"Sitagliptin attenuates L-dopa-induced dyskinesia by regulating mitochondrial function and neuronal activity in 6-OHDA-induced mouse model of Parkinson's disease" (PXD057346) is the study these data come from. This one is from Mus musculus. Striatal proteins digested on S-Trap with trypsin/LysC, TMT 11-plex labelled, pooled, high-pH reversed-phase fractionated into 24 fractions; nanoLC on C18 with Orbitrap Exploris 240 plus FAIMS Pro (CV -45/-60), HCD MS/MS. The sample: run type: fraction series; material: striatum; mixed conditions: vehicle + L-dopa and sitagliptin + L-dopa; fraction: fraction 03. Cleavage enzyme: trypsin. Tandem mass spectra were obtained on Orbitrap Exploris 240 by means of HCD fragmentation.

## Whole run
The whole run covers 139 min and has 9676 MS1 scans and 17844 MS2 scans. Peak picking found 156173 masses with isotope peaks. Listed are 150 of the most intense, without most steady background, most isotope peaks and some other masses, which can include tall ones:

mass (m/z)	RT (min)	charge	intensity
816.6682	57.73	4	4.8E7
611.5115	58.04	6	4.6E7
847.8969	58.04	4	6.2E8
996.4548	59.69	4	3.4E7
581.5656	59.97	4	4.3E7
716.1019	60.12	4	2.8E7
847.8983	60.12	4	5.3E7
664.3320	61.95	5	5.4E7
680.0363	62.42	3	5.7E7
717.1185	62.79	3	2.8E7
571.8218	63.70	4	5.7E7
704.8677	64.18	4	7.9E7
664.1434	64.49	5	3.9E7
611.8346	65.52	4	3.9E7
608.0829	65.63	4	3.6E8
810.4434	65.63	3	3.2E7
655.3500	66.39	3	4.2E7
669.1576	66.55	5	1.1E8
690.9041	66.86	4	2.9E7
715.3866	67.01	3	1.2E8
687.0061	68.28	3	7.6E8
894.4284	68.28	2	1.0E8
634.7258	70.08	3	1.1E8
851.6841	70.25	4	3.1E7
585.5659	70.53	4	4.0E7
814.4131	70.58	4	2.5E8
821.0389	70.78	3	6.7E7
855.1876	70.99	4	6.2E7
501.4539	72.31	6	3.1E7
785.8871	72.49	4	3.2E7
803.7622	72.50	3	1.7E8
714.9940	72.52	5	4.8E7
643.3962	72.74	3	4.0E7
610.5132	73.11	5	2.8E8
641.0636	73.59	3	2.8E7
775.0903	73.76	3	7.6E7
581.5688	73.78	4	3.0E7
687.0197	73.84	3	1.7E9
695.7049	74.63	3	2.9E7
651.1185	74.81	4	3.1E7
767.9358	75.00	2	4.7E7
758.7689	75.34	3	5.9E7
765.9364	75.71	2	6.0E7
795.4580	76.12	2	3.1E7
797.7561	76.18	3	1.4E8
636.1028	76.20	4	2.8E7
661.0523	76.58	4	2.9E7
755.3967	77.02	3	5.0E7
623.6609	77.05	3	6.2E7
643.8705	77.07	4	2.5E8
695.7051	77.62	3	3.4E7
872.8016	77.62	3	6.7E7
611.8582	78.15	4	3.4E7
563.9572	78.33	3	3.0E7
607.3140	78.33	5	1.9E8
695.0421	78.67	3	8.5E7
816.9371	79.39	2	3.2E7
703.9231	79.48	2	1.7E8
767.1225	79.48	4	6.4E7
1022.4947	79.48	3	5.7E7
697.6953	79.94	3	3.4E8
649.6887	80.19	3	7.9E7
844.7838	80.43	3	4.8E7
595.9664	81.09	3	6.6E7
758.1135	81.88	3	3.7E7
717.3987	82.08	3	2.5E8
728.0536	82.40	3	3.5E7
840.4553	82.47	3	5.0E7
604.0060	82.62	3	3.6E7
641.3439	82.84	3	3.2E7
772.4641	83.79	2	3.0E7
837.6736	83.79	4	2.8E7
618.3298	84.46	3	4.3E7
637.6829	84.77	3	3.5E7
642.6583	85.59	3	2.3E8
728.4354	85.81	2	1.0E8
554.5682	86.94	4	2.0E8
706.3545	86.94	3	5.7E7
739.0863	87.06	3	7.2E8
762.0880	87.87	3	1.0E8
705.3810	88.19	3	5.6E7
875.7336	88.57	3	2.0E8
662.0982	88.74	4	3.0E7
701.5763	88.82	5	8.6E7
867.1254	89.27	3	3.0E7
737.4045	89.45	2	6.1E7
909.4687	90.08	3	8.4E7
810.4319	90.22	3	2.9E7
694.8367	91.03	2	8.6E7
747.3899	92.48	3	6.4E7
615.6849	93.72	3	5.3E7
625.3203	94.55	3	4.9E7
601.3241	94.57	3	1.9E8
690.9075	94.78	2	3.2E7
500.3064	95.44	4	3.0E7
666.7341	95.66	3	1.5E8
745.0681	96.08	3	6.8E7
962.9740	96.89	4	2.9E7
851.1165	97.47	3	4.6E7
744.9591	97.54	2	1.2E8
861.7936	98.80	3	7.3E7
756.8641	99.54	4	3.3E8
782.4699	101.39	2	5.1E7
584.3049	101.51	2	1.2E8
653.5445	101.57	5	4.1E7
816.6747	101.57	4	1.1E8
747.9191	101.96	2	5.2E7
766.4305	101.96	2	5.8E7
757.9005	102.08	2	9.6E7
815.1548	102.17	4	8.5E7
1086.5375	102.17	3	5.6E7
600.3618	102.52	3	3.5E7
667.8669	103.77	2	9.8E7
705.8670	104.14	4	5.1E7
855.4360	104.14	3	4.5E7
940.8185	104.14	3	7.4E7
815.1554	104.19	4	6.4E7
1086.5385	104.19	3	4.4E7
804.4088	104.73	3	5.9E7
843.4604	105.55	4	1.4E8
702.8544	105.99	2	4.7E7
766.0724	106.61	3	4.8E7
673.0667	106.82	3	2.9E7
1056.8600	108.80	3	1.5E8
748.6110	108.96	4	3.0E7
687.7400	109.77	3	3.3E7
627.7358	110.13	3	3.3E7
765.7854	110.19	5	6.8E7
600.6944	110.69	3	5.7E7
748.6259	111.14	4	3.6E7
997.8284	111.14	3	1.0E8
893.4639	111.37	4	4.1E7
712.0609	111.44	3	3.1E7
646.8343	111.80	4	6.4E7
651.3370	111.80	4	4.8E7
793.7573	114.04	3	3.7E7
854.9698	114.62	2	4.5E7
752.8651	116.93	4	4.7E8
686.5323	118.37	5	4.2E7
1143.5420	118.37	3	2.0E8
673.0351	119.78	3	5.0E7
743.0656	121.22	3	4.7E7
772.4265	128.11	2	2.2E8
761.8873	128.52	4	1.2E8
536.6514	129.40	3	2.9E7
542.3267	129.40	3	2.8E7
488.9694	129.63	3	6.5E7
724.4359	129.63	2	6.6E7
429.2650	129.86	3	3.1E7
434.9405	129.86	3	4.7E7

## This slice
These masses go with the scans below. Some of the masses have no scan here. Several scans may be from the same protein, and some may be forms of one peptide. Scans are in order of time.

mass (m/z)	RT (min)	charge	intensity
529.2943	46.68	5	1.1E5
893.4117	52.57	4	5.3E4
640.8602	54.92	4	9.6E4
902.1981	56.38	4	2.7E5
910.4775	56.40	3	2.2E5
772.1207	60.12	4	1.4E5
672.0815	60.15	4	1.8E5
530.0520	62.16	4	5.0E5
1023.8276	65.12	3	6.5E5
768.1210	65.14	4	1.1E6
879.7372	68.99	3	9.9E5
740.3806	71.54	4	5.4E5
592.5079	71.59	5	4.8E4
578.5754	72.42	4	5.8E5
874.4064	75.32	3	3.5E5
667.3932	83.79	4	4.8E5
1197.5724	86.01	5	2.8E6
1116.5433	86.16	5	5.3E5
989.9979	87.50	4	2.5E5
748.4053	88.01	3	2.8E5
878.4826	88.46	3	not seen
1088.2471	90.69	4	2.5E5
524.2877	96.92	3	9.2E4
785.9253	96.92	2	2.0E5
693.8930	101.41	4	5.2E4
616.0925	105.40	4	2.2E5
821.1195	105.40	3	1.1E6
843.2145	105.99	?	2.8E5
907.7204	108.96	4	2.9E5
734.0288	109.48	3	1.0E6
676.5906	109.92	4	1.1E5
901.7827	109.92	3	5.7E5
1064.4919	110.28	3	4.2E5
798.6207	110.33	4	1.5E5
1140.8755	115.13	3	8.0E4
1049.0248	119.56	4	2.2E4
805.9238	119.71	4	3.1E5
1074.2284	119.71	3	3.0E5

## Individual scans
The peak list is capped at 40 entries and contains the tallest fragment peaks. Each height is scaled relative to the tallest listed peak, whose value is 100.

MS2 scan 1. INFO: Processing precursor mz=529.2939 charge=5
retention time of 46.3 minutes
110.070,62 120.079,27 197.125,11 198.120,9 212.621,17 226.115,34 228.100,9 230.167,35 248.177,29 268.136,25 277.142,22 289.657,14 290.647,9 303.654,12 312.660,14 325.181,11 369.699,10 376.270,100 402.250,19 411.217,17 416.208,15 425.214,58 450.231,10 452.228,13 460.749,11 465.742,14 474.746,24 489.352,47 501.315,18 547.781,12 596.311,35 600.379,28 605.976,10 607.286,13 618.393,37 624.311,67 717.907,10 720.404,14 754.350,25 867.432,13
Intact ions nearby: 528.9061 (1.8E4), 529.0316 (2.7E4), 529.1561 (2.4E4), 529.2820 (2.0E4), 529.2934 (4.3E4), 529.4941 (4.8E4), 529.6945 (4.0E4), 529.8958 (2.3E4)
Peak labels: 376.270: y(1) +K(+229.16), 489.352: y(2) +L, 618.393: y(3) +E, 717.907: y(10)++, 452.228: b(4), 277.142: b(5)++ +T, 624.311: b(6) +A, 312.660: b(6)++, 425.214: b(8)++ +PQ, 474.746: b(9)++ +V, 600.379: y(3)-H2O, 268.136: b(5)-H2O++, 607.286: b(6)-NH3, 303.654: b(6)-H2O++, 416.208: b(8)-H2O++, 465.742: b(9)-H2O++, 596.311: b(11)-NH3++, 198.120: internal-PQ-CO, 226.115: internal-PQ, 325.181: internal-PQV, 110.070: H immonium, 120.079: F immonium, 230.167: tag ion
Best match: RASHTAPQVLFSHREPPLELK(+229.16), good, 90%

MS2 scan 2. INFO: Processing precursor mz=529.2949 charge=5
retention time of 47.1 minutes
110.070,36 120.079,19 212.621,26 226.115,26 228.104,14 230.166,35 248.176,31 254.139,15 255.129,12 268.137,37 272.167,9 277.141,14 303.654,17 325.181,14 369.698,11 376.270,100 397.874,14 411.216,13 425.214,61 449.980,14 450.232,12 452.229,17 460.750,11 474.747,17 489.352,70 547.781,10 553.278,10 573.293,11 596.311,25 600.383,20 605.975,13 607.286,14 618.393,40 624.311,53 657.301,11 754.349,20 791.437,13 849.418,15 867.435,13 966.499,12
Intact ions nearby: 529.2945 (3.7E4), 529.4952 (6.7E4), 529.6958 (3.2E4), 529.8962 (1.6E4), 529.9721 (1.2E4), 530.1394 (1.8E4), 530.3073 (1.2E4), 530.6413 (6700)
Same precursor as scan 1. Shared peaks include scan 1's b(4), b(5)++, b(6), b(8)++, b(9)++, y(1), y(2) and y(3).
Peak labels: 376.270: y(1) +K(+229.16), 489.352: y(2) +L, 618.393: y(3) +E, 791.437: y(11)++, 452.229: b(4), 553.278: b(5) +T, 277.141: b(5)++, 624.311: b(6) +A, 849.418: b(8) +PQ, 425.214: b(8)++, 474.747: b(9)++ +V, 573.293: b(15)+++, 600.383: y(3)-H2O, 268.137: b(5)-H2O++, 607.286: b(6)-NH3, 303.654: b(6)-H2O++, 596.311: b(11)-NH3++, 226.115: internal-PQ, 325.181: internal-PQV, 110.070: H immonium, 120.079: F immonium, 230.166: tag ion
Best match: RASHTAPQVLFSHREPPLELK(+229.16), firm, 99%

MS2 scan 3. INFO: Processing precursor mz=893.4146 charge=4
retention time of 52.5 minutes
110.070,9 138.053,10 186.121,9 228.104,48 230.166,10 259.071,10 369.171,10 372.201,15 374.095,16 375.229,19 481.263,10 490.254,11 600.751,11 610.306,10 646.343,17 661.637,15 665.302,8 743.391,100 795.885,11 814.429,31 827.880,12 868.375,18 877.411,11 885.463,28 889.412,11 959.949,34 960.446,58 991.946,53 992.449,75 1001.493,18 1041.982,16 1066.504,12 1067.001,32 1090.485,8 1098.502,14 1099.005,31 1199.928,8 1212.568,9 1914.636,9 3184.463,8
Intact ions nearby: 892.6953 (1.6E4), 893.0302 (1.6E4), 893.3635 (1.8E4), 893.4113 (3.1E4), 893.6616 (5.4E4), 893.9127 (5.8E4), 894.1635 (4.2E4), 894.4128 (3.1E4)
Peak labels: 375.229: y(3) +LSR, 490.254: y(4) +D, 646.343: y(6) +GV, 743.391: y(7) +P, 372.201: y(7)++, 814.429: y(8) +A, 885.463: y(9) +A, 481.263: b(2) +(+229.16)-NH, 610.306: b(3) +E, 600.751: b(8)++, 827.880: b(12)++, 877.411: b(13)++ +V, 991.946: b(16)++ +GGD, 661.637: b(16)+++, 1098.502: b(18)++ +VN, 1212.568: y(12)-CH4SO, 369.171: internal-PGVD, 110.070: H immonium, 230.166: tag ion, 992.449: b(16)++ isotope, 1099.005: b(18)++ isotope
Best match: (+229.16)-NHEEEM(+15.99)NALRGQVGGDVNVEM(+15.99)DAAPGVDLSR, good, 90%

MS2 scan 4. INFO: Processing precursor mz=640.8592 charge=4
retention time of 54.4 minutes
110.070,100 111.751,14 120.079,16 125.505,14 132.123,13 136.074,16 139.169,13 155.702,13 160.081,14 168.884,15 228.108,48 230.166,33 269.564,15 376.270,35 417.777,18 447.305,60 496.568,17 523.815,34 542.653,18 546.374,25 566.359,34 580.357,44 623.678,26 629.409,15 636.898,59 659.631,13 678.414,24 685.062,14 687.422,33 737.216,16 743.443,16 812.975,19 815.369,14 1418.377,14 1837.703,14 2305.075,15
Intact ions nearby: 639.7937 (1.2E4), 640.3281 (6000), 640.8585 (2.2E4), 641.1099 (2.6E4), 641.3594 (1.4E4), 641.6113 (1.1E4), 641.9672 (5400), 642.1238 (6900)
Peak labels: 376.270: y(1) +K(+229.16), 447.305: y(2) +A, 546.374: y(3) +V, 523.815: b(6)++, 580.357: b(7)++ +L, 636.898: b(8)++ +L, 687.422: b(9)++ +T, 812.975: b(11)++ +HN, 629.409: y(4)-CH4SO, 678.414: b(9)-H2O++, 110.070: H immonium, 120.079: F immonium, 230.166: tag ion
Best match: (+229.16)-AGK(+229.16)FPSLLTHNENM(+15.99)VAK(+229.16), firm, 99%

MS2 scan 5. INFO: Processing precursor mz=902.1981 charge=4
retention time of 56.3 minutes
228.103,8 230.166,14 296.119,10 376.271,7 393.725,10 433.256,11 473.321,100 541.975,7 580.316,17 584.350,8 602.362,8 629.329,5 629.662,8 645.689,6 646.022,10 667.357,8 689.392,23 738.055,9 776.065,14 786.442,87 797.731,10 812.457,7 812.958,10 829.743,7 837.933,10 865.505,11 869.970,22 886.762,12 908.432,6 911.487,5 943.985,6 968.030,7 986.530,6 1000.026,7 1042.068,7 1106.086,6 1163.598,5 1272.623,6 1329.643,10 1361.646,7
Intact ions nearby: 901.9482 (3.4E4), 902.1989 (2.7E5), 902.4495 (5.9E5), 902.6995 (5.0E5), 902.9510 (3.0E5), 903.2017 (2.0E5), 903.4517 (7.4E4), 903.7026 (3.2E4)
Peak labels: 376.271: y(1) +K(+229.16), 473.321: y(2) +P, 602.362: y(3) +E, 689.392: y(4) +S, 786.442: y(5) +P, 393.725: y(5)++, 865.505: b(3) +(+229.16)-YK(+229.16)D, 433.256: b(3)++, 812.457: b(8)++, 541.975: b(8)+++, 869.970: b(9)++ +D, 580.316: b(9)+++, 629.329: b(10)+++ +M(+15.99), 1000.026: b(11)++ +I, 584.350: y(3)-H2O, 230.166: tag ion, 629.662: b(10)+++ isotope, 812.958: b(8)++ isotope
Best match: (+229.16)-YK(+229.16)DSAQK(+229.16)DDM(+15.99)IFEDC(+57.02)GNVPSEPK(+229.16), good, 90%

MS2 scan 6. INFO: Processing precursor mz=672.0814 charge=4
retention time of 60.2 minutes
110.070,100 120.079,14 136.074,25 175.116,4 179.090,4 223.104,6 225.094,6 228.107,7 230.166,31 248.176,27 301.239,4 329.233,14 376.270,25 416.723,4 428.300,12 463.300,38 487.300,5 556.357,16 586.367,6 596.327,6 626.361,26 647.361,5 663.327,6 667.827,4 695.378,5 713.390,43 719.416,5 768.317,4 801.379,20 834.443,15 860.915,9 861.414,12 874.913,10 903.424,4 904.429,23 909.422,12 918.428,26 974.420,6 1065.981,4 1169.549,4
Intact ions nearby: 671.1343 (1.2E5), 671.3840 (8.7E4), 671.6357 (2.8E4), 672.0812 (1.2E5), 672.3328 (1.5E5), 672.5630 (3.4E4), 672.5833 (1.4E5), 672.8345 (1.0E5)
Peak labels: 376.270: y(1) +K(+229.16), 463.300: y(2) +S, 626.361: y(3) +Y, 713.390: y(4) +S, 329.233: b(1) +(+229.16)-V, 428.300: b(2) +V, 556.357: b(3) +Q, 719.416: b(4) +Y, 834.443: b(5) +D, 1169.549: b(8) +GYD, 663.327: b(9)++ +R, 801.379: b(11)++ +FE, 874.913: b(12)++ +F, 918.428: b(13)++ +S, 695.378: y(4)-H2O, 416.723: y(5)-H2O++, 909.422: b(13)-H2O++, 301.239: a(1), 667.827: p-NH3++++, 225.094: internal-SH, 110.070: H immonium, 120.079: F immonium, 136.074: Y immonium, 230.166: tag ion
Best match: (+229.16)-VVQYDGYDRFEFSHSYSK(+229.16), firm, 99%

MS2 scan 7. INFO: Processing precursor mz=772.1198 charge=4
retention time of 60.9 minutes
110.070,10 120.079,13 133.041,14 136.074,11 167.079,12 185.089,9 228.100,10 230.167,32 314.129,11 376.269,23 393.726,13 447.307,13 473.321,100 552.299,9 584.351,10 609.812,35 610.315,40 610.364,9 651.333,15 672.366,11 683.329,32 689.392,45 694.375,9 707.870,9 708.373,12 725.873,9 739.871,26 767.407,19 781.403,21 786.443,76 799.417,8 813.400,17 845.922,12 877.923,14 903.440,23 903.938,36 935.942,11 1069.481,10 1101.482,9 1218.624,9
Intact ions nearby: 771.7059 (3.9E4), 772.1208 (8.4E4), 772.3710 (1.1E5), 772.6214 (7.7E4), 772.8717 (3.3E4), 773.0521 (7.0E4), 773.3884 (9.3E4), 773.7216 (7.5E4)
Relative to scan 5, this peptide measures about 520.31 Da lighter. Recurring here: scan 5's y(1), y(2), y(4), y(5) and y(5)++. Shifted by that mass, divided by the ion's charge: that scan's b(8)++ to 552.299 (b(6)++ here), b(9)++ to 609.812 (b(7)++ here), b(11)++ to 739.871 (b(9)++ here).
Peak labels: 376.269: y(1) +K(+229.16), 473.321: y(2) +P, 689.392: y(4) +SE, 786.443: y(5) +P, 393.726: y(5)++, 552.299: b(6)++, 1218.624: b(7) +D, 609.812: b(7)++, 683.329: b(8)++ +M(+15.99), 739.871: b(9)++ +I, 813.400: b(10)++ +F, 877.923: b(11)++ +E, 584.351: y(3)-H2O, 672.366: y(4)-NH3, 167.079: internal-PS-H2O, 185.089: internal-PS, 314.129: internal-PSE, 120.079: F immonium, 133.041: C(cam) immonium, 230.167: tag ion, 610.315: b(7)++ isotope
Best match: (+229.16)-DSAQK(+229.16)DDM(+15.99)IFEDC(+57.02)GNVPSEPK(+229.16), firm, 99%

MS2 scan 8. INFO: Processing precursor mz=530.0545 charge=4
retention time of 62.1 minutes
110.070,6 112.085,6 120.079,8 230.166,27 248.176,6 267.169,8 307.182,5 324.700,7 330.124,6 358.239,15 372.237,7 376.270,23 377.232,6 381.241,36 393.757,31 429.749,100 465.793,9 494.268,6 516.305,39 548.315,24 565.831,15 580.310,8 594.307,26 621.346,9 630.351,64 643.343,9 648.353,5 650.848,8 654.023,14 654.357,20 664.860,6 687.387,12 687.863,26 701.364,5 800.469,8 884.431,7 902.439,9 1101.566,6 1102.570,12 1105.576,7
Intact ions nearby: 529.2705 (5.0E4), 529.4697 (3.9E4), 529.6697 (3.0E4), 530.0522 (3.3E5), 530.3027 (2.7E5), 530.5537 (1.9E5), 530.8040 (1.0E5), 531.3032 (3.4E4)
Peak labels: 376.270: y(1) +K(+229.16), 548.315: y(3) +GD, 465.793: y(6)++ +ILR, 565.831: y(8)++ +AE, 630.351: y(9)++ +Q(+0.98), 687.863: y(10)++ +N(+0.98), 377.232: b(1) +(+229.16)-F, 267.169: b(2)++ +R, 372.237: b(4)++ +PL, 429.749: b(5)++ +N(+0.98), 494.268: b(6)++ +Q(+0.98), 594.307: b(8)++ +AE, 650.848: b(9)++ +I, 687.387: y(4)-NH3, 800.469: y(5)-NH3, 621.346: y(9)-H2O++, 516.305: b(2)-NH3, 307.182: b(3)-NH3++, 330.124: internal-Q(+0.98)AE, 112.085: R-NH3 immonium, 120.079: F immonium, 230.166: tag ion
Best match: (+229.16)-FRPLN(+0.98)Q(+0.98)AEILRGDK(+229.16), good, 90%

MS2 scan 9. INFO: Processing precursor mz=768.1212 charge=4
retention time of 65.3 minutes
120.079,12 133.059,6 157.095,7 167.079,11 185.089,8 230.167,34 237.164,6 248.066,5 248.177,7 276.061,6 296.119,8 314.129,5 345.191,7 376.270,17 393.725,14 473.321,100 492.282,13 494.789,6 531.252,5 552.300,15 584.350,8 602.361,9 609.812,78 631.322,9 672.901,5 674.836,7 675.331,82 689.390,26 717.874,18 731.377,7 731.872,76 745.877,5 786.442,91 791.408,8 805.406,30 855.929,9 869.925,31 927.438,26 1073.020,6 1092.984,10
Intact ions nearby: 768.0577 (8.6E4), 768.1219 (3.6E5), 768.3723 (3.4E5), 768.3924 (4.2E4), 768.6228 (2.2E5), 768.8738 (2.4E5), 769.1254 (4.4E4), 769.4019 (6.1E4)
Compared with scan 7, the neutral mass is about 15.99 Da lighter. Shared peaks include that scan's b(6)++, b(7)++, y(1), y(2), y(4), y(5) and y(5)++. Shifted by that mass, divided by the ion's charge: scan 7's b(8)++ to 675.331, b(9)++ to 731.872, b(10)++ to 805.406, b(11)++ to 869.925.
Peak labels: 376.270: y(1) +K(+229.16), 473.321: y(2) +P, 237.164: y(2)++, 602.361: y(3) +E, 689.390: y(4) +S, 786.442: y(5) +P, 393.725: y(5)++, 345.191: b(1) +(+229.16)-D, 494.789: b(5)++, 552.300: b(6)++ +D, 609.812: b(7)++ +D, 675.331: b(8)++ +M, 731.872: b(9)++ +I, 805.406: b(10)++ +F, 869.925: b(11)++ +E, 927.438: b(12)++ +D, 1092.984: b(15)++ +C(+57.02)GN, 584.350: y(3)-H2O, 157.095: internal-PS-CO, 167.079: internal-PS-H2O, 185.089: internal-PS, 248.066: internal-DC(+57.02)-CO, 276.061: internal-DC(+57.02), 296.119: internal-PSE-H2O, 314.129: internal-PSE, 120.079: F immonium, 230.167: tag ion
Best match: (+229.16)-DSAQK(+229.16)DDMIFEDC(+57.02)GNVPSEPK(+229.16), firm, 99%

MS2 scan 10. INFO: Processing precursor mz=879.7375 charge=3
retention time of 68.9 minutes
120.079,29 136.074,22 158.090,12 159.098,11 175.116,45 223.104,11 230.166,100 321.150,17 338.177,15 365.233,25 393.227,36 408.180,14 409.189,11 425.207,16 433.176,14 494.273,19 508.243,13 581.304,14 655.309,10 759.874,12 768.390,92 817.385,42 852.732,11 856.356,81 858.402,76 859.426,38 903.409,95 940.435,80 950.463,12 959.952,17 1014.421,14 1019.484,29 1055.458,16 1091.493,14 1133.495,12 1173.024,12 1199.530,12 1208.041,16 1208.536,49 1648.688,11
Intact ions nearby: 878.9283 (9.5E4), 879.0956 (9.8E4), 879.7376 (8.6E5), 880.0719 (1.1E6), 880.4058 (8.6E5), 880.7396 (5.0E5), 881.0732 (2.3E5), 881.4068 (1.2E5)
Peak labels: 175.116: y(1) +R, 338.177: y(2) +Y, 425.207: y(3) +S, 393.227: b(1) +(+229.16)-Y, 494.273: b(2) +T, 581.304: b(3) +S, 856.356: b(5) +C(+57.02)D, 1014.421: b(7) +TG, 759.874: b(9)++ +FK(+229.16), 817.385: b(10)++ +D, 903.409: b(12)++ +GD, 959.952: b(13)++ +L, 158.090: y(1)-NH3, 321.150: y(2)-NH3, 408.180: y(3)-NH3, 508.243: y(4)-CH4SO, 655.309: y(5)-CH4SO, 768.390: y(6)-CH4SO, 940.435: y(8)-CH4SO, 1055.458: y(9)-CH4SO, 365.233: a(1), 858.402: p-CH4SO+++, 120.079: F immonium, 136.074: Y immonium, 230.166: tag ion
Best match: (+229.16)-YTSC(+57.02)DTGFK(+229.16)DGDLFM(+15.99)SYR, firm, 99%

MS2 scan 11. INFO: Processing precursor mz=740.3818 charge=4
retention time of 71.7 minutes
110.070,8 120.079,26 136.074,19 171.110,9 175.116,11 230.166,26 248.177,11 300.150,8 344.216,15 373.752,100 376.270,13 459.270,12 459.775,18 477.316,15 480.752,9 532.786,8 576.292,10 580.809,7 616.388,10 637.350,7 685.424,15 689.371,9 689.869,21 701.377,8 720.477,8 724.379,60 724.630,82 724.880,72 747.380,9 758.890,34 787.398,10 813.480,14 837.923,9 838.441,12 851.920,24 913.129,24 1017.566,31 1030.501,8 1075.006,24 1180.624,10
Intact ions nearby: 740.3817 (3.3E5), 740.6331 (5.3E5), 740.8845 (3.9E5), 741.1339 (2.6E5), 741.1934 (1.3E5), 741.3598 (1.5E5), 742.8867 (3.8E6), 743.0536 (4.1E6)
Peak labels: 376.270: y(1) +K(+229.16), 477.316: y(2) +T, 373.752: y(4)++ +LR, 576.292: b(3) +(+229.16)-C(+57.02)SV, 689.371: b(4) +I, 480.752: b(6)++ +RD, 580.809: b(8)++ +SL, 637.350: b(9)++ +L, 701.377: b(10)++ +Q, 758.890: b(11)++ +D, 787.398: b(12)++ +G, 851.920: b(13)++ +E, 616.388: y(3)-NH3, 1030.501: b(7)-NH3, 724.379: p-CH4SO++++, 120.079: F immonium, 230.166: tag ion, 724.630: p-CH4SO++++ isotope, 724.880: p-CH4SO++++ 2nd isotope
Best match: (+229.16)-C(+57.02)SVIRDSLLQDGEFTM(+15.99)DLRTK(+229.16), firm, 99%

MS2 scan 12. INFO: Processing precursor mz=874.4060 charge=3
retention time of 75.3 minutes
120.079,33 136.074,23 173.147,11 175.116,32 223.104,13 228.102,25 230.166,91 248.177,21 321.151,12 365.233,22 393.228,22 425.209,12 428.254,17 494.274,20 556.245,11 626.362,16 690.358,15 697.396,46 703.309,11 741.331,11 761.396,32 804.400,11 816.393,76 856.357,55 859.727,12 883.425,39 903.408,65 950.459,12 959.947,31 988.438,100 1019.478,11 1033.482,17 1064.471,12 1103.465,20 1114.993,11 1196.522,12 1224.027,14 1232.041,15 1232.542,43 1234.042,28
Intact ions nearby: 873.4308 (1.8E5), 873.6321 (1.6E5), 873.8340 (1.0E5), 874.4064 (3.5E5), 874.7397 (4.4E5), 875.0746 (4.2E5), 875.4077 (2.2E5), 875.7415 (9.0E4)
Compared with scan 10, this peptide measures about 15.99 Da lighter. Shared peaks include scan 10's b(1), b(2), b(5), b(12)++, b(13)++, y(1) and y(3).
Peak labels: 175.116: y(1) +R, 425.209: y(3) +SY, 556.245: y(4) +M, 703.309: y(5) +F, 816.393: y(6) +L, 988.438: y(8) +GD, 1103.465: y(9) +D, 804.400: y(11)++ +FK(+229.16), 883.425: y(13)++ +TG, 1064.471: y(16)++ +SC(+57.02)D, 1114.993: y(17)++ +T, 393.228: b(1) +(+229.16)-Y, 494.274: b(2) +T, 741.331: b(4) +SC(+57.02), 856.357: b(5) +D, 903.408: b(12)++, 959.947: b(13)++ +L, 1033.482: b(14)++ +F, 321.151: y(2)-NH3, 365.233: a(1), 120.079: F immonium, 136.074: Y immonium, 230.166: tag ion
Best match: (+229.16)-YTSC(+57.02)DTGFK(+229.16)DGDLFMSYR, firm, 99%

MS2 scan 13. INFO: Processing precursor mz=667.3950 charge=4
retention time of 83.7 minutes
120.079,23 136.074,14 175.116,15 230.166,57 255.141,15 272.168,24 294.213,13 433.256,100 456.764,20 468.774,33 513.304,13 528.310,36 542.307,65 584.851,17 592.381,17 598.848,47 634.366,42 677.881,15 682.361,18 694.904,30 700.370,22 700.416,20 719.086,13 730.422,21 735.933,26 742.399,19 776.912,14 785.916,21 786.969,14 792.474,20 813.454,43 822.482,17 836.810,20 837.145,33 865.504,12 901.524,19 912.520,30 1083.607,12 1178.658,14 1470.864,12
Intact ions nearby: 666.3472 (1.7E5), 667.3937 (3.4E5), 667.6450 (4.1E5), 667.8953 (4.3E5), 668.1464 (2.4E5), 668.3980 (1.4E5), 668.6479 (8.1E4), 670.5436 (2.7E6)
Peak labels: 175.116: y(1) +R, 272.168: y(2) +P, 513.304: y(4) +QI, 592.381: y(8)++, 700.416: y(10)++ +SE, 1470.864: y(11) +A, 735.933: y(11)++, 792.474: y(12)++ +L, 901.524: y(14)++ +AF, 294.213: b(1)++ +(+229.16)-K(+229.16), 865.504: b(3) +YD, 433.256: b(3)++, 468.774: b(4)++ +A, 1083.607: b(5) +F, 542.307: b(5)++, 598.848: b(6)++ +L, 634.366: b(7)++ +A, 677.881: b(8)++ +S, 742.399: b(9)++ +E, 785.916: b(10)++ +S, 255.141: y(2)-NH3, 776.912: b(10)-H2O++, 120.079: F immonium, 136.074: Y immonium, 230.166: tag ion
Best match: (+229.16)-K(+229.16)YDAFLASESLIK(+229.16)QIPR, firm, 99%

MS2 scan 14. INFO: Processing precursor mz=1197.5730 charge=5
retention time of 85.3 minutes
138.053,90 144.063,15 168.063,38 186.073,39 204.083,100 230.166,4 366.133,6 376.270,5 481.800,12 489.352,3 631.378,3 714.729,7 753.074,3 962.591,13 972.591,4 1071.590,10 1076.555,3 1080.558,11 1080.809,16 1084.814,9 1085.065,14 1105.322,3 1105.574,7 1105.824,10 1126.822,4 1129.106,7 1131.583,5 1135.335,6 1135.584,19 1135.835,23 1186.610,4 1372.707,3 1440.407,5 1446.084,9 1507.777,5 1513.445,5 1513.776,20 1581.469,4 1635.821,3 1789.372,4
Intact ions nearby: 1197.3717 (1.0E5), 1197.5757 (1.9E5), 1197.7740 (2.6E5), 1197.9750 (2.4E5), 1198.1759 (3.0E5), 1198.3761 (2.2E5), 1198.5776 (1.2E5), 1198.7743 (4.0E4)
Peak labels: no ion series assigned
Best match: none found

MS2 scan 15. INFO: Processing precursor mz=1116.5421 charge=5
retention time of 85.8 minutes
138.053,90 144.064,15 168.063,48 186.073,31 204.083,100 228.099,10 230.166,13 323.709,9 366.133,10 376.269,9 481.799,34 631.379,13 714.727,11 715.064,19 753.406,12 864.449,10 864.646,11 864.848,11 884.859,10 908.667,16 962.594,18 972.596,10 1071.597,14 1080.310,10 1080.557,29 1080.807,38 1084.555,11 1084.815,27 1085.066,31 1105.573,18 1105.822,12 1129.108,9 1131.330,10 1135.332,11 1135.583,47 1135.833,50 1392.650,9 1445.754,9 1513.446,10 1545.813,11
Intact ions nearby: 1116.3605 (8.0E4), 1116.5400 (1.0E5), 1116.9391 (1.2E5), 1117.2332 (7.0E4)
Peak labels: 376.269: y(1) +K(+229.16), 972.596: y(6), 1071.597: y(14)++, 1129.108: y(15)++ +D, 962.594: b(4), 481.799: b(4)++, 631.379: b(6)++ +WL, 138.053: HexNAc fragment, 144.064: HexNAc fragment, 168.063: HexNAc-2H2O, 186.073: HexNAc-H2O, 204.083: HexNAc, 366.133: HexHexNAc, 1135.332: Y1++++, 1445.754: Y0+++, 1513.446: Y1+++, 230.166: tag ion, 1135.583: Y1++++ isotope, 1135.833: Y1++++ 2nd isotope
Best match: (+229.16)-FK(+229.16)LDWLGNC(+57.02)SGLNDDSYGYREGK(+229.16)PC(+57.02)IIIK(+229.16) carrying about 1241 Da of N-glycan of unsettled composition, taking the precursor as the M+2 isotope peak, good, 90%

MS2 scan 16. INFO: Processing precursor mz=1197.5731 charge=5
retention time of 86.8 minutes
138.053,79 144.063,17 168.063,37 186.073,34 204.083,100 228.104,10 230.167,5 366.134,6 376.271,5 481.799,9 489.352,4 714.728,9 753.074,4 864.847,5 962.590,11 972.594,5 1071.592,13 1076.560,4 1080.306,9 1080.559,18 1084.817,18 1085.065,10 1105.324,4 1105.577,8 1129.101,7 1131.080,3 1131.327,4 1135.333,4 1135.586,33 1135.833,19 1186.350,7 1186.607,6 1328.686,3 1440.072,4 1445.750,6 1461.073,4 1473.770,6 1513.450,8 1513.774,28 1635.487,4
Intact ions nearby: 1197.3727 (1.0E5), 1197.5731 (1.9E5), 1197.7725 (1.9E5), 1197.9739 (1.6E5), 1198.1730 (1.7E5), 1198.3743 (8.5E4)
Peak labels: 376.271: y(1) +K(+229.16), 489.352: y(2) +I, 972.594: y(6), 1071.592: y(14)++, 753.074: y(15)+++ +D, 1328.686: y(19)++, 962.590: b(4), 481.799: b(4)++, 138.053: HexNAc fragment, 144.063: HexNAc fragment, 168.063: HexNAc-2H2O, 186.073: HexNAc-H2O, 204.083: HexNAc, 366.134: HexHexNAc, 1135.333: Y1++++, 1445.750: Y0+++, 1513.450: Y1+++, 230.167: tag ion, 1513.774: Y1+++ isotope
Best match: (+229.16)-FK(+229.16)LDWLGNC(+57.02)SGLNDDSYGYREGK(+229.16)PC(+57.02)IIIK(+229.16) plus an N-glycan near 1648 Da; its composition is open, taking the precursor as the M+1 isotope peak, good, 90%

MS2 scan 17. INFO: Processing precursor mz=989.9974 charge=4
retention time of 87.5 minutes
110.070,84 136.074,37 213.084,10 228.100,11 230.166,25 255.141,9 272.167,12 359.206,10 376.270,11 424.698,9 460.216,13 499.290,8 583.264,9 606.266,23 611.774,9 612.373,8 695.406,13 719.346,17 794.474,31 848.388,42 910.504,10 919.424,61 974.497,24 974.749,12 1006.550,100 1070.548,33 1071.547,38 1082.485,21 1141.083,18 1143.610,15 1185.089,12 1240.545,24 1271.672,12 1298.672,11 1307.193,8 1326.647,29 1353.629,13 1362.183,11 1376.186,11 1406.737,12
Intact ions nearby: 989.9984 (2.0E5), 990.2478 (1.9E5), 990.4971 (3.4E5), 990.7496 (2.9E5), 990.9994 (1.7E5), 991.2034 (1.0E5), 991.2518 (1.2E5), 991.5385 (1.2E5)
Peak labels: 272.167: y(2) +PR, 499.290: y(4) +VQ, 612.373: y(5) +L, 1070.548: y(9), 359.206: b(1) +(+229.16)-E, 606.266: b(3) +SC(+57.02), 719.346: b(4) +L, 848.388: b(5) +E, 919.424: b(6) +A, 1082.485: b(7) +Y, 1240.545: b(9) +TG, 1353.629: b(10) +I, 255.141: y(2)-NH3, 695.406: y(6)-CH4SO, 794.474: y(7)-CH4SO, 1006.550: y(9)-CH4SO, 1143.610: y(10)-CH4SO, 213.084: internal-PD, 110.070: H immonium, 136.074: Y immonium, 230.166: tag ion, 1071.547: y(9) isotope
Best match: (+229.16)-ESC(+57.02)LEAYTGIVQGLK(+229.16)GDQENVHPDVM(+15.99)LVQPR, good, 90%

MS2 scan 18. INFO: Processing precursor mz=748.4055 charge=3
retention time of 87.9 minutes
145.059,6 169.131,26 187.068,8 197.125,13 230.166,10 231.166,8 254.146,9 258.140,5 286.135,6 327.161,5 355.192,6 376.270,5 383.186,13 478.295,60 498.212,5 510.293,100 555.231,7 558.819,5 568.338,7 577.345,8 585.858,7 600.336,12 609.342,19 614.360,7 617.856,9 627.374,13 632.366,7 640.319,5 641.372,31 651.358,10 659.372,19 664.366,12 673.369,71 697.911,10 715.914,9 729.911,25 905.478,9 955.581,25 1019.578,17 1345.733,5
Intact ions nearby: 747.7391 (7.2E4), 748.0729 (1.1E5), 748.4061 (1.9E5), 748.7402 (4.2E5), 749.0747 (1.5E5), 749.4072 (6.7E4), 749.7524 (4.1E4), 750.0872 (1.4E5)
Peak labels: 231.166: y(2) +IV, 1019.578: b(5), 510.293: b(5)++, 558.819: b(6)++ +P, 609.342: b(7)++ +T, 1345.733: b(8) +Q, 673.369: b(8)++, 729.911: b(9)++ +L, 955.581: b(5)-CH4SO, 600.336: b(7)-H2O++, 664.366: b(8)-H2O++, 169.131: internal-PV-CO, 187.068: internal-GE, 197.125: internal-PV, 254.146: internal-PVG, 286.135: internal-GLD, 327.161: internal-PTQ, 383.186: internal-GLDP, 498.212: internal-PVGEN(+0.98), 555.231: internal-PVGEN(+0.98)G, 230.166: tag ion
Best match: (+229.16)-K(+229.16)M(+15.99)GLDPTQLPVGEN(+0.98)GIV, tentative, 60%

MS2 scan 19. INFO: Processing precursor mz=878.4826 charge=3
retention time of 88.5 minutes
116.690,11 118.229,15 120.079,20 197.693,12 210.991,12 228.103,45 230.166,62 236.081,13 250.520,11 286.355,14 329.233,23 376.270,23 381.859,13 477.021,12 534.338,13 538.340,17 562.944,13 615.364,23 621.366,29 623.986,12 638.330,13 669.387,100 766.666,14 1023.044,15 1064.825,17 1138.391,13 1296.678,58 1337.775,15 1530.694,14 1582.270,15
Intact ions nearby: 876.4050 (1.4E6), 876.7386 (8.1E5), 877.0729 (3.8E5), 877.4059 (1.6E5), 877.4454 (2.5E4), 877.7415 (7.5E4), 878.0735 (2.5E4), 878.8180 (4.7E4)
Peak labels: 376.270: y(1) +K(+229.16), 534.338: y(3) +TG, 621.366: y(4) +S, 1296.678: y(11), 1023.044: y(15)++, 329.233: b(1) +(+229.16)-V, 538.340: b(5)++, 1337.775: b(7) +FD, 669.387: b(7)++, 120.079: F immonium, 230.166: tag ion
Best match: (+229.16)-VLFEK(+229.16)FDPGSTGYISTGK(+229.16), good, 90%

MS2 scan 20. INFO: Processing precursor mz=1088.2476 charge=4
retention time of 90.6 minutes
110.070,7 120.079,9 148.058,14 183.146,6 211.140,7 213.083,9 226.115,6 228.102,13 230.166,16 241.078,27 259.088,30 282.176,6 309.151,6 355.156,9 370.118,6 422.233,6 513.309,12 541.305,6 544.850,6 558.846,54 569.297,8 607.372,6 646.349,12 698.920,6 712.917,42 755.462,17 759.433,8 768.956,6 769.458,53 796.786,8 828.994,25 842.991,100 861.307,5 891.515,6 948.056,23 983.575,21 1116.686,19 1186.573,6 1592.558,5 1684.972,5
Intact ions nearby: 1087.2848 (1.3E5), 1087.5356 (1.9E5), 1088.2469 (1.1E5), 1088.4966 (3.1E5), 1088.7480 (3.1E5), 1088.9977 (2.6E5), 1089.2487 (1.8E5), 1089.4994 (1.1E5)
Peak labels: 148.058: y(1) +E, 646.349: b(4), 759.433: b(5) +I, 1116.686: b(6) +K(+229.16), 558.846: b(6)++, 607.372: b(7)++ +P, 712.917: b(9)++ +PN, 769.458: b(10)++ +L, 1684.972: b(11) +F, 842.991: b(11)++, 891.515: b(12)++ +P, 948.056: b(13)++ +L, 983.575: b(14)++ +A, 1186.573: b(27)+++, 259.088: y(2)-H2O, 183.146: internal-PL-CO, 211.140: internal-PL, 226.115: internal-PQ, 282.176: internal-PLA, 309.151: internal-PPN, 355.156: internal-PQE, 422.233: internal-PPNL, 569.297: internal-PPNLF, 110.070: H immonium, 120.079: F immonium, 230.166: tag ion
Best match: (+229.16)-SISEIK(+229.16)PPNLFPLAPQEITHC(+57.02)HDEDDDEEEEEE, good, 90%

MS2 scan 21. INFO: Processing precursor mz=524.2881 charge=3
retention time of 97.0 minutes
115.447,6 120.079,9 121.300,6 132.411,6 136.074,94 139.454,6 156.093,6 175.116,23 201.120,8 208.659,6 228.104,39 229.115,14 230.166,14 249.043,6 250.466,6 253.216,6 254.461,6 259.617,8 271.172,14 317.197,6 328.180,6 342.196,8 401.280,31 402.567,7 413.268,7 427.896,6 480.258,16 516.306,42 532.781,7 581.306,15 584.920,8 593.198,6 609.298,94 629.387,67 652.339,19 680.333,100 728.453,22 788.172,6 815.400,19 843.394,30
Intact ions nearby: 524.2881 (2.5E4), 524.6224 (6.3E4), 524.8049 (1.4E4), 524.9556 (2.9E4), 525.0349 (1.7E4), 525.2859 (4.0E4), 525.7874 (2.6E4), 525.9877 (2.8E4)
Peak labels: 175.116: y(1) +R, 401.280: y(3) +II, 516.306: y(4) +N(+0.98), 629.387: y(5) +L, 728.453: y(6) +V, 317.197: b(1) +(+229.16)-S, 480.258: b(2) +Y, 609.298: b(3) +E, 680.333: b(4) +A, 843.394: b(5) +Y, 271.172: y(2)-NH3, 581.306: a(3), 652.339: a(4), 815.400: a(5), 201.120: internal-LN(+0.98)-CO, 229.115: internal-LN(+0.98), 328.180: internal-VLN(+0.98), 342.196: internal-LN(+0.98)I, 136.074: Y immonium, 230.166: tag ion
Best match: (+229.16)-SYEAYVLN(+0.98)IIR, firm, 99%

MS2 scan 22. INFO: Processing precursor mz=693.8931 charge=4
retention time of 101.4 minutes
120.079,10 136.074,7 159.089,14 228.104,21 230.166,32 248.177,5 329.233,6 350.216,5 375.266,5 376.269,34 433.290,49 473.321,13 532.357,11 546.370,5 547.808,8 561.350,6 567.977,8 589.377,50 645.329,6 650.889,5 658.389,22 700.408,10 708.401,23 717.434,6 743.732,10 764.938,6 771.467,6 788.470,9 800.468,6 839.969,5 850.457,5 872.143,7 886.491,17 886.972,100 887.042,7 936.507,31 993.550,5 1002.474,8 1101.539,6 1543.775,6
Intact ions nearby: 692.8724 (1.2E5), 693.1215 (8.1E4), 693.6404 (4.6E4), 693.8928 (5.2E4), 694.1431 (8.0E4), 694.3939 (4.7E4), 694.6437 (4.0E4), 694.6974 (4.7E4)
Peak labels: 376.269: y(1) +K(+229.16), 433.290: y(2) +G, 532.357: y(3) +V, 589.377: y(4) +G, 717.434: y(5) +Q, 788.470: y(6) +A, 329.233: b(1) +(+229.16)-V, 658.389: b(4) +ISE, 771.467: b(5) +L, 886.491: b(6) +N(+0.98), 650.889: b(8)++ +GK(+229.16), 708.401: b(9)++ +N(+0.98), 764.938: b(10)++ +I, 886.972: b(12)++ +ED, 936.507: b(13)++ +V, 700.408: y(5)-NH3, 645.329: internal-N(+0.98)GK(+229.16)N(+0.98), 230.166: tag ion
Best match: (+229.16)-VISELN(+0.98)GK(+229.16)N(+0.98)IEDVIAQGVGK(+229.16), firm, 99%

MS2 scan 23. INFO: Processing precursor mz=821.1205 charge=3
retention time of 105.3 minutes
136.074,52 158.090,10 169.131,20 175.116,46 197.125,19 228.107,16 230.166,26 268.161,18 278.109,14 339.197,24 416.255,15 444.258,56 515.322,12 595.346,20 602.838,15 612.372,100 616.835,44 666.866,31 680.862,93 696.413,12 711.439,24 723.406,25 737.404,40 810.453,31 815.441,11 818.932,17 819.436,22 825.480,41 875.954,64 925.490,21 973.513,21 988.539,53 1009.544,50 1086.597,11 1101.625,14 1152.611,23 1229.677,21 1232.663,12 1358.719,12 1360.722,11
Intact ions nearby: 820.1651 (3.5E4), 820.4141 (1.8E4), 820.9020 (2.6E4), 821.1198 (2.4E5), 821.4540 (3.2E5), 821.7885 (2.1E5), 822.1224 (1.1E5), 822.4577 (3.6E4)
Peak labels: 175.116: y(1) +R, 416.255: y(4) +AAV, 515.322: y(5) +V, 612.372: y(6) +P, 711.439: y(7) +V, 825.480: y(8) +N, 988.539: y(9) +Y, 1101.625: y(10) +I, 1229.677: y(11) +Q, 1358.719: y(12) +E, 1009.544: y(17)++, 444.258: b(2) +(+229.16)-VD, 1232.663: b(8), 616.835: b(8)++, 1360.722: b(9) +Q, 680.862: b(9)++, 737.404: b(10)++ +I, 818.932: b(11)++ +Y, 875.954: b(12)++ +N, 925.490: b(13)++ +V, 158.090: y(1)-NH3, 595.346: y(6)-NH3, 696.413: b(4)-NH3, 810.453: b(5)-NH3, 973.513: b(6)-NH3, 1086.597: b(7)-NH3, 815.441: p-NH3+++, 169.131: internal-VP-CO, 197.125: internal-VP, 268.161: internal-PVA, 278.109: internal-NY, 339.197: internal-PVAA, 136.074: Y immonium, 230.166: tag ion, 819.436: b(11)++ isotope
Best match: (+229.16)-VDLRNYLEQIYNVPVAAVR, firm, 99%

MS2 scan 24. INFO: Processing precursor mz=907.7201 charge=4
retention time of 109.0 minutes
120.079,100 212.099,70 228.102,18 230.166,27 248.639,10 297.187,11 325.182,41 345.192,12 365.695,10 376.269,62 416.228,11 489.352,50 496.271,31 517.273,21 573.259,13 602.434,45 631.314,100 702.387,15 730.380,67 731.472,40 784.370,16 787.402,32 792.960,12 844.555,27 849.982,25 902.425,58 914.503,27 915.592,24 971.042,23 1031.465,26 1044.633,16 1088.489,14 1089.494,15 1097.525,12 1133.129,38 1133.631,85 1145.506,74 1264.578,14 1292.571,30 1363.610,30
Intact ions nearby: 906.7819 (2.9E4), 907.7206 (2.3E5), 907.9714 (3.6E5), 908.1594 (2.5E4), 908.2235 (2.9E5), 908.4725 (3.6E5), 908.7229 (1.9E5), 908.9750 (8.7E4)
Peak labels: 376.269: y(1) +K(+229.16), 489.352: y(2) +L, 787.402: b(5), 902.425: b(6) +D, 1145.506: b(8) +QD
Best match: (+229.16)-NC(+57.02)VPSDQDC(+57.02)K(+229.16)AQSM(+15.99)LVEQSEK(+229.16)LK(+229.16) selected as M+1, tentative, 60%

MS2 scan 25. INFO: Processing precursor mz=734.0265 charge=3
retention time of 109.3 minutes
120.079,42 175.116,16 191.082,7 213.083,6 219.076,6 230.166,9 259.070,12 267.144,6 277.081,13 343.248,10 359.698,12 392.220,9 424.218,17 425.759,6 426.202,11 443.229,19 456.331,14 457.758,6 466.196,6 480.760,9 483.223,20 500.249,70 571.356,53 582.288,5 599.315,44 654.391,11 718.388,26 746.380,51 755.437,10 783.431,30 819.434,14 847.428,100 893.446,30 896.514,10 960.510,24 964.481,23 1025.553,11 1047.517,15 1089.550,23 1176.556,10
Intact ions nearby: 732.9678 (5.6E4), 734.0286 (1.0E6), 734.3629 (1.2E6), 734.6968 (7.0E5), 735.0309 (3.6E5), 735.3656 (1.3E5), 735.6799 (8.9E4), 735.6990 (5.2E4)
Peak labels: 175.116: y(1) +R, 443.229: y(4) +PGN, 500.249: y(5) +G, 599.315: y(6) +V, 746.380: y(7) +F, 893.446: y(8) +F, 964.481: y(9) +A, 343.248: b(1) +(+229.16)-L, 456.331: b(2) +L, 571.356: b(3) +D, 718.388: b(4) +M(+15.99), 847.428: b(5) +E, 960.510: b(6) +L, 1089.550: b(7) +E, 426.202: y(4)-NH3, 483.223: y(5)-NH3, 582.288: y(6)-NH3, 1047.517: y(10)-CH4SO, 1176.556: y(11)-CH4SO, 654.391: b(4)-CH4SO, 783.431: b(5)-CH4SO, 896.514: b(6)-CH4SO, 1025.553: b(7)-CH4SO, 819.434: a(5), 191.082: internal-M(+15.99)A-CO, 219.076: internal-M(+15.99)A, 259.070: internal-M(+15.99)E-H2O, 277.081: internal-M(+15.99)E, 120.079: F immonium, 230.166: tag ion
Best match: (+229.16)-LLDM(+15.99)ELEM(+15.99)AFFVGPGNR, firm, 99%

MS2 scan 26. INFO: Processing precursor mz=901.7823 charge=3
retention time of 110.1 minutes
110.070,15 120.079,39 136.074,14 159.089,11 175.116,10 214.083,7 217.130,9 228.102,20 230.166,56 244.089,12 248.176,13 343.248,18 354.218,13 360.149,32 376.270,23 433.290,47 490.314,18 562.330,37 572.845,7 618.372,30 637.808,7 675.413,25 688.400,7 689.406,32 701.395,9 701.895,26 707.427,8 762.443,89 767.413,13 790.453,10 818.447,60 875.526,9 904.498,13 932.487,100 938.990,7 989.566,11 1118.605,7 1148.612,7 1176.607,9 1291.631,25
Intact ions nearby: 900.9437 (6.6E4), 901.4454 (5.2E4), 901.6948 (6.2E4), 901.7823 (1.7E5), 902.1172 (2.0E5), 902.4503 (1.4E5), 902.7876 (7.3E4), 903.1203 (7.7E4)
Peak labels: 376.270: y(1) +K(+229.16), 433.290: y(2) +G, 562.330: y(3) +E, 675.413: y(4) +L, 762.443: y(5) +S, 875.526: y(6) +I, 989.566: y(7) +N, 1118.605: y(8) +E, 343.248: b(1) +(+229.16)-I, 490.314: b(2) +F, 618.372: b(3) +Q, 689.406: b(4) +A, 818.447: b(5) +E, 932.487: b(6) +N, 1176.607: b(8) +PF, 1291.631: b(9) +D, 790.453: a(5), 904.498: a(6), 1148.612: a(8), 244.089: internal-EN, 360.149: internal-PFD, 120.079: F immonium, 230.166: tag ion
Best match: (+229.16)-IFQAENPFDFM(+15.99)ENISLEGK(+229.16), firm, 99%

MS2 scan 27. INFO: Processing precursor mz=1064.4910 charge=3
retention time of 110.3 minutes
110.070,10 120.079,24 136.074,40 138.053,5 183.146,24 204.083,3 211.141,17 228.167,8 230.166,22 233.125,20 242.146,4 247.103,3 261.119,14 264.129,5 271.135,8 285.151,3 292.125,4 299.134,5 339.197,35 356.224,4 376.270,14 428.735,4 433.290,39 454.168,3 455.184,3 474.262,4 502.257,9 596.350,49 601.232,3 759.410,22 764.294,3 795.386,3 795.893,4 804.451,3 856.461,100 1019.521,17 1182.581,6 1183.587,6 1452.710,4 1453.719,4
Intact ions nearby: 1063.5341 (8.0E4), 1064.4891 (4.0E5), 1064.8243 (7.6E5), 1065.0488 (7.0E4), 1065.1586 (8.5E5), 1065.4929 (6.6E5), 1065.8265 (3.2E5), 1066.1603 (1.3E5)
Peak labels: 376.270: y(1) +K(+229.16), 433.290: y(2) +G, 596.350: y(3) +Y, 759.410: y(4) +Y, 856.461: y(5) +P, 428.735: y(5)++, 1019.521: y(6) +Y, 1182.581: y(7) +Y, 271.135: b(3) +VGN, 183.146: internal-PL-CO, 211.141: internal-PL, 233.125: internal-YP-CO, 242.146: internal-LQ, 261.119: internal-YP, 264.129: internal-QY-CO, 285.151: internal-GNI, 292.125: internal-QY, 339.197: internal-PLQ, 455.184: internal-QYY, 502.257: internal-PLQY, 120.079: F immonium, 136.074: Y immonium, 230.166: tag ion, 1183.587: y(7) isotope
Best match: VGNIEYFGM(+15.99)GGYYGFPLQYYPYYGK(+229.16), good, 85%

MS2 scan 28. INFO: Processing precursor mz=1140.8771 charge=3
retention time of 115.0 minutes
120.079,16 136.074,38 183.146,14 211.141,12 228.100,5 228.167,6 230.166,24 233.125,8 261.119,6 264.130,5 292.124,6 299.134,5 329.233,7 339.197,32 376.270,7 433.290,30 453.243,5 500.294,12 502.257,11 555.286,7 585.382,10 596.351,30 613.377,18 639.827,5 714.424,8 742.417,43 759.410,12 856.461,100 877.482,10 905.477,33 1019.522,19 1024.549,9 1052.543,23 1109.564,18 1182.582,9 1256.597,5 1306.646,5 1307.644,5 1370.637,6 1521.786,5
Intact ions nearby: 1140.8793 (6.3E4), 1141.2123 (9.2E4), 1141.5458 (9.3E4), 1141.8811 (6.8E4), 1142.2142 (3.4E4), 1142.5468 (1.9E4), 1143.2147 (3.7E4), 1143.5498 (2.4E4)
Against scan 27, the neutral mass is about 229.16 Da heavier. The peaks in common include that scan's y(1), y(2), y(3), y(4), y(5), y(6) and y(7). Shifted by that mass: scan 27's b(3) to 500.294.
Peak labels: 376.270: y(1) +K(+229.16), 433.290: y(2) +G, 596.351: y(3) +Y, 759.410: y(4) +Y, 856.461: y(5) +P, 1019.522: y(6) +Y, 1182.582: y(7) +Y, 329.233: b(1) +(+229.16)-V, 500.294: b(3) +GN, 613.377: b(4) +I, 742.417: b(5) +E, 905.477: b(6) +Y, 1052.543: b(7) +F, 1109.564: b(8) +G, 1256.597: b(9) +M(+15.99), 1370.637: b(11) +GG, 1306.646: b(11)-CH4SO, 585.382: a(4), 714.424: a(5), 877.482: a(6), 1024.549: a(7), 183.146: internal-PL-CO, 211.141: internal-PL, 233.125: internal-YP-CO, 261.119: internal-YP, 264.130: internal-QY-CO, 292.124: internal-QY, 339.197: internal-PLQ, 502.257: internal-PLQY, 120.079: F immonium, 136.074: Y immonium, 230.166: tag ion, 1307.644: b(11)-CH4SO isotope
Best match: (+229.16)-VGNIEYFGM(+15.99)GGYYGFPLQYYPYYGK(+229.16), firm, 99%

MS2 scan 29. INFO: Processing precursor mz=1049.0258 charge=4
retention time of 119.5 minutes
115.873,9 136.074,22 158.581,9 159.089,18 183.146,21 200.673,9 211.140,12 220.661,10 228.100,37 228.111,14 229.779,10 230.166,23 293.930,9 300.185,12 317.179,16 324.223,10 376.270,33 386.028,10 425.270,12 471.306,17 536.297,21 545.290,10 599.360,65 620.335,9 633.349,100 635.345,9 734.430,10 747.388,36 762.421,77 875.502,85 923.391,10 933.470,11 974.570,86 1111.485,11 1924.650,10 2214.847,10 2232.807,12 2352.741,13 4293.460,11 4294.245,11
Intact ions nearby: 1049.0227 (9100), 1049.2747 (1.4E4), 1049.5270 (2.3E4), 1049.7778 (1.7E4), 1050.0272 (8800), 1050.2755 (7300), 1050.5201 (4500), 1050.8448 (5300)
Peak labels: 376.270: y(1) +K(+229.16), 536.297: y(2) +C(+57.02), 633.349: y(3) +P, 317.179: y(3)++, 747.388: y(4) +N, 933.470: y(5) +W, 471.306: b(3) +(+229.16)-GAL, 599.360: b(4) +Q, 762.421: b(5) +Y, 875.502: b(6) +L, 974.570: b(7) +V, 734.430: a(5), 183.146: internal-PI-CO, 211.140: internal-PI, 324.223: internal-PIL, 425.270: internal-PILT, 136.074: Y immonium, 159.089: W immonium, 230.166: tag ion
Best match: (+229.16)-GALQYLVPILTQTLTK(+229.16)QDENDDDDDWNPC(+57.02)K(+229.16), good, 90%

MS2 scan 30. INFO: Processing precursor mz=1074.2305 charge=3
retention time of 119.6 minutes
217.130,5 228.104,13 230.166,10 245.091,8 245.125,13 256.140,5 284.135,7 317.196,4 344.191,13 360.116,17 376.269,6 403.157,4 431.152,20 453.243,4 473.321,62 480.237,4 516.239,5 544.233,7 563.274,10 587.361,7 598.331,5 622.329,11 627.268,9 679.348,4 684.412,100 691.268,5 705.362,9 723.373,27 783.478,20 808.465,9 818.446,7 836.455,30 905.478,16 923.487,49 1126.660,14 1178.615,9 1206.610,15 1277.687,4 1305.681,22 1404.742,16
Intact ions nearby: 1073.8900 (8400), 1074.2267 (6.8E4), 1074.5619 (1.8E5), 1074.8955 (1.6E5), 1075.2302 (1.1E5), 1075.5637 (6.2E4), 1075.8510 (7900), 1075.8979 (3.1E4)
Peak labels: 376.269: y(1) +K(+229.16), 473.321: y(2) +P, 587.361: y(3) +N, 684.412: y(4) +P, 783.478: y(5) +V, 1126.660: y(8) +PFV, 317.196: b(1) +(+229.16)-S, 622.329: b(4) +FGT, 723.373: b(5) +T, 836.455: b(6) +I, 923.487: b(7) +S, 1206.610: b(9) +PW, 1305.681: b(10) +V, 1404.742: b(11) +V, 705.362: b(5)-H2O, 818.446: b(6)-H2O, 905.478: b(7)-H2O, 808.465: a(6), 1178.615: a(9), 1277.687: a(10), 217.130: internal-PF-CO, 245.091: internal-PM(+15.99), 245.125: internal-PF, 256.140: internal-PW-CO, 284.135: internal-PW, 344.191: internal-PFV, 360.116: internal-PM(+15.99)D, 431.152: internal-PM(+15.99)DA, 544.233: internal-PM(+15.99)DAL, 691.268: internal-PM(+15.99)DALM(+15.99), 230.166: tag ion
Best match: (+229.16)-SFGTTISPWVVPM(+15.99)DALM(+15.99)PFVVPNPK(+229.16), firm, 99%

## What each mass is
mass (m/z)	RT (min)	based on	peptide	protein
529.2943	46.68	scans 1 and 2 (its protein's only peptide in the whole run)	RASHTAPQVLFSHREPPLELK(+229.16)	Arpc2 (rests on one peptide)
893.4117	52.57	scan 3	(+229.16)-NHEEEM(+15.99)NALRGQVGGDVNVEM(+15.99)DAAPGVDLSR	KRT14 of Homo sapiens (or a close relative), a contaminant
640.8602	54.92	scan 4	(+229.16)-AGK(+229.16)FPSLLTHNENM(+15.99)VAK(+229.16)	Rpl10a
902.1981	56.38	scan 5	(+229.16)-YK(+229.16)DSAQK(+229.16)DDM(+15.99)IFEDC(+57.02)GNVPSEPK(+229.16)	Atp1b1
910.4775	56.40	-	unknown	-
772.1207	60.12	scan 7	(+229.16)-DSAQK(+229.16)DDM(+15.99)IFEDC(+57.02)GNVPSEPK(+229.16)	Atp1b1
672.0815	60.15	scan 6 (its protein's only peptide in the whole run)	(+229.16)-VVQYDGYDRFEFSHSYSK(+229.16)	Glce (rests on one peptide)
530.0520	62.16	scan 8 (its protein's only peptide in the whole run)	(+229.16)-FRPLN(+0.98)Q(+0.98)AEILRGDK(+229.16)	Kif5a (rests on one peptide)
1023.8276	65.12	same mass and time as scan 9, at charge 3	(+229.16)-DSAQK(+229.16)DDMIFEDC(+57.02)GNVPSEPK(+229.16)	Atp1b1
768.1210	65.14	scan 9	(+229.16)-DSAQK(+229.16)DDMIFEDC(+57.02)GNVPSEPK(+229.16)	Atp1b1
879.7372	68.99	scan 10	(+229.16)-YTSC(+57.02)DTGFK(+229.16)DGDLFM(+15.99)SYR	Nt5c2
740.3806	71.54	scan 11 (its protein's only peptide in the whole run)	(+229.16)-C(+57.02)SVIRDSLLQDGEFTM(+15.99)DLRTK(+229.16)	Pfn1 (rests on one peptide)
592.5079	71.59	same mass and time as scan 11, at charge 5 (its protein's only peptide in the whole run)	(+229.16)-C(+57.02)SVIRDSLLQDGEFTM(+15.99)DLRTK(+229.16)	Pfn1 (rests on one peptide)
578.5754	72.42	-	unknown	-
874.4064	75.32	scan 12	(+229.16)-YTSC(+57.02)DTGFK(+229.16)DGDLFMSYR	Nt5c2
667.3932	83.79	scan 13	(+229.16)-K(+229.16)YDAFLASESLIK(+229.16)QIPR	Rpl10a
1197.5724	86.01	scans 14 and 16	(+229.16)-FK(+229.16)LDWLGNC(+57.02)SGLNDDSYGYREGK(+229.16)PC(+57.02)IIIK(+229.16) with an N-glycan of about 1648 Da, composition not settled, taking the precursor as the M+1 isotope peak	Atp1b1
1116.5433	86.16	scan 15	(+229.16)-FK(+229.16)LDWLGNC(+57.02)SGLNDDSYGYREGK(+229.16)PC(+57.02)IIIK(+229.16) with an N-glycan of about 1241 Da, composition not settled, taking the precursor as the M+2 isotope peak	Atp1b1
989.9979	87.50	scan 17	(+229.16)-ESC(+57.02)LEAYTGIVQGLK(+229.16)GDQENVHPDVM(+15.99)LVQPR	Kpnb1
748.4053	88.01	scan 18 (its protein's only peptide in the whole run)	(+229.16)-K(+229.16)M(+15.99)GLDPTQLPVGEN(+0.98)GIV (uncertain)	Apip, if the peptide is right (rests on one peptide)
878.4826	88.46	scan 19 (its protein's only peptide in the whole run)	(+229.16)-VLFEK(+229.16)FDPGSTGYISTGK(+229.16)	Rhbdl3 (rests on one peptide)
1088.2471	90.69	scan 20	(+229.16)-SISEIK(+229.16)PPNLFPLAPQEITHC(+57.02)HDEDDDEEEEEE	Nt5c2
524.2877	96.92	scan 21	(+229.16)-SYEAYVLN(+0.98)IIR	Atp1b1
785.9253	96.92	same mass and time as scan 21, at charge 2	(+229.16)-SYEAYVLN(+0.98)IIR	Atp1b1
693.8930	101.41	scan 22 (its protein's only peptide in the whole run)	(+229.16)-VISELN(+0.98)GK(+229.16)N(+0.98)IEDVIAQGVGK(+229.16)	Rplp2 (rests on one peptide)
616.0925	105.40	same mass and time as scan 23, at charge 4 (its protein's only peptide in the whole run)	(+229.16)-VDLRNYLEQIYNVPVAAVR	Mrpl23 (rests on one peptide)
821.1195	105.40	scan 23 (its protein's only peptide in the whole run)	(+229.16)-VDLRNYLEQIYNVPVAAVR	Mrpl23 (rests on one peptide)
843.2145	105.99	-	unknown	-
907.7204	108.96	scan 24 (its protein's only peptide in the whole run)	(+229.16)-NC(+57.02)VPSDQDC(+57.02)K(+229.16)AQSM(+15.99)LVEQSEK(+229.16)LK(+229.16) selected as M+1 (uncertain)	Dstyk, if the peptide is right (rests on one peptide)
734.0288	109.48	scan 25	(+229.16)-LLDM(+15.99)ELEM(+15.99)AFFVGPGNR	Fah
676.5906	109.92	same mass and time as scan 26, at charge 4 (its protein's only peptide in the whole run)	(+229.16)-IFQAENPFDFM(+15.99)ENISLEGK(+229.16)	Rrm2b (rests on one peptide)
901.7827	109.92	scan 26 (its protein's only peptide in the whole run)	(+229.16)-IFQAENPFDFM(+15.99)ENISLEGK(+229.16)	Rrm2b (rests on one peptide)
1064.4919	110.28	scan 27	VGNIEYFGM(+15.99)GGYYGFPLQYYPYYGK(+229.16)	Atp1b1
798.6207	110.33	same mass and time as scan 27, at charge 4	VGNIEYFGM(+15.99)GGYYGFPLQYYPYYGK(+229.16)	Atp1b1
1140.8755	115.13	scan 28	(+229.16)-VGNIEYFGM(+15.99)GGYYGFPLQYYPYYGK(+229.16)	Atp1b1
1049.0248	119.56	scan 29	(+229.16)-GALQYLVPILTQTLTK(+229.16)QDENDDDDDWNPC(+57.02)K(+229.16)	Kpnb1
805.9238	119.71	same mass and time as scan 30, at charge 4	(+229.16)-SFGTTISPWVVPM(+15.99)DALM(+15.99)PFVVPNPK(+229.16)	Fah
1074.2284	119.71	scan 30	(+229.16)-SFGTTISPWVVPM(+15.99)DALM(+15.99)PFVVPNPK(+229.16)	Fah

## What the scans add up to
- Scans 4 and 13: 2 peptides of Large ribosomal subunit protein uL1 (Rpl10a, P53026). These scans cover residues 106-122 and 131-147 of its 217 residues.
- Scans 5, 7, 9, 15, 16, 21, 27 and 28: 5 peptides of Sodium/potassium-transporting ATPase subunit beta-1 (Atp1b1, P14094). These scans cover residues 97-107, 112-134, 151-179 and 225-249 of its 304 residues.
- Scans 10, 12 and 20: 2 peptides of Cytosolic purine 5'-nucleotidase (Nt5c2, Q3V1L4). These scans cover residues 178-195 and 527-559 of its 560 residues.
- Scans 17 and 29: 2 peptides of Importin subunit beta-1 (Kpnb1, P70168). These scans cover residues 317-346 and 763-793 of its 876 residues.
- Scans 25 and 30: 2 peptides of Fumarylacetoacetase (Fah, P35505). These scans cover residues 195-211 and 254-278 of its 419 residues.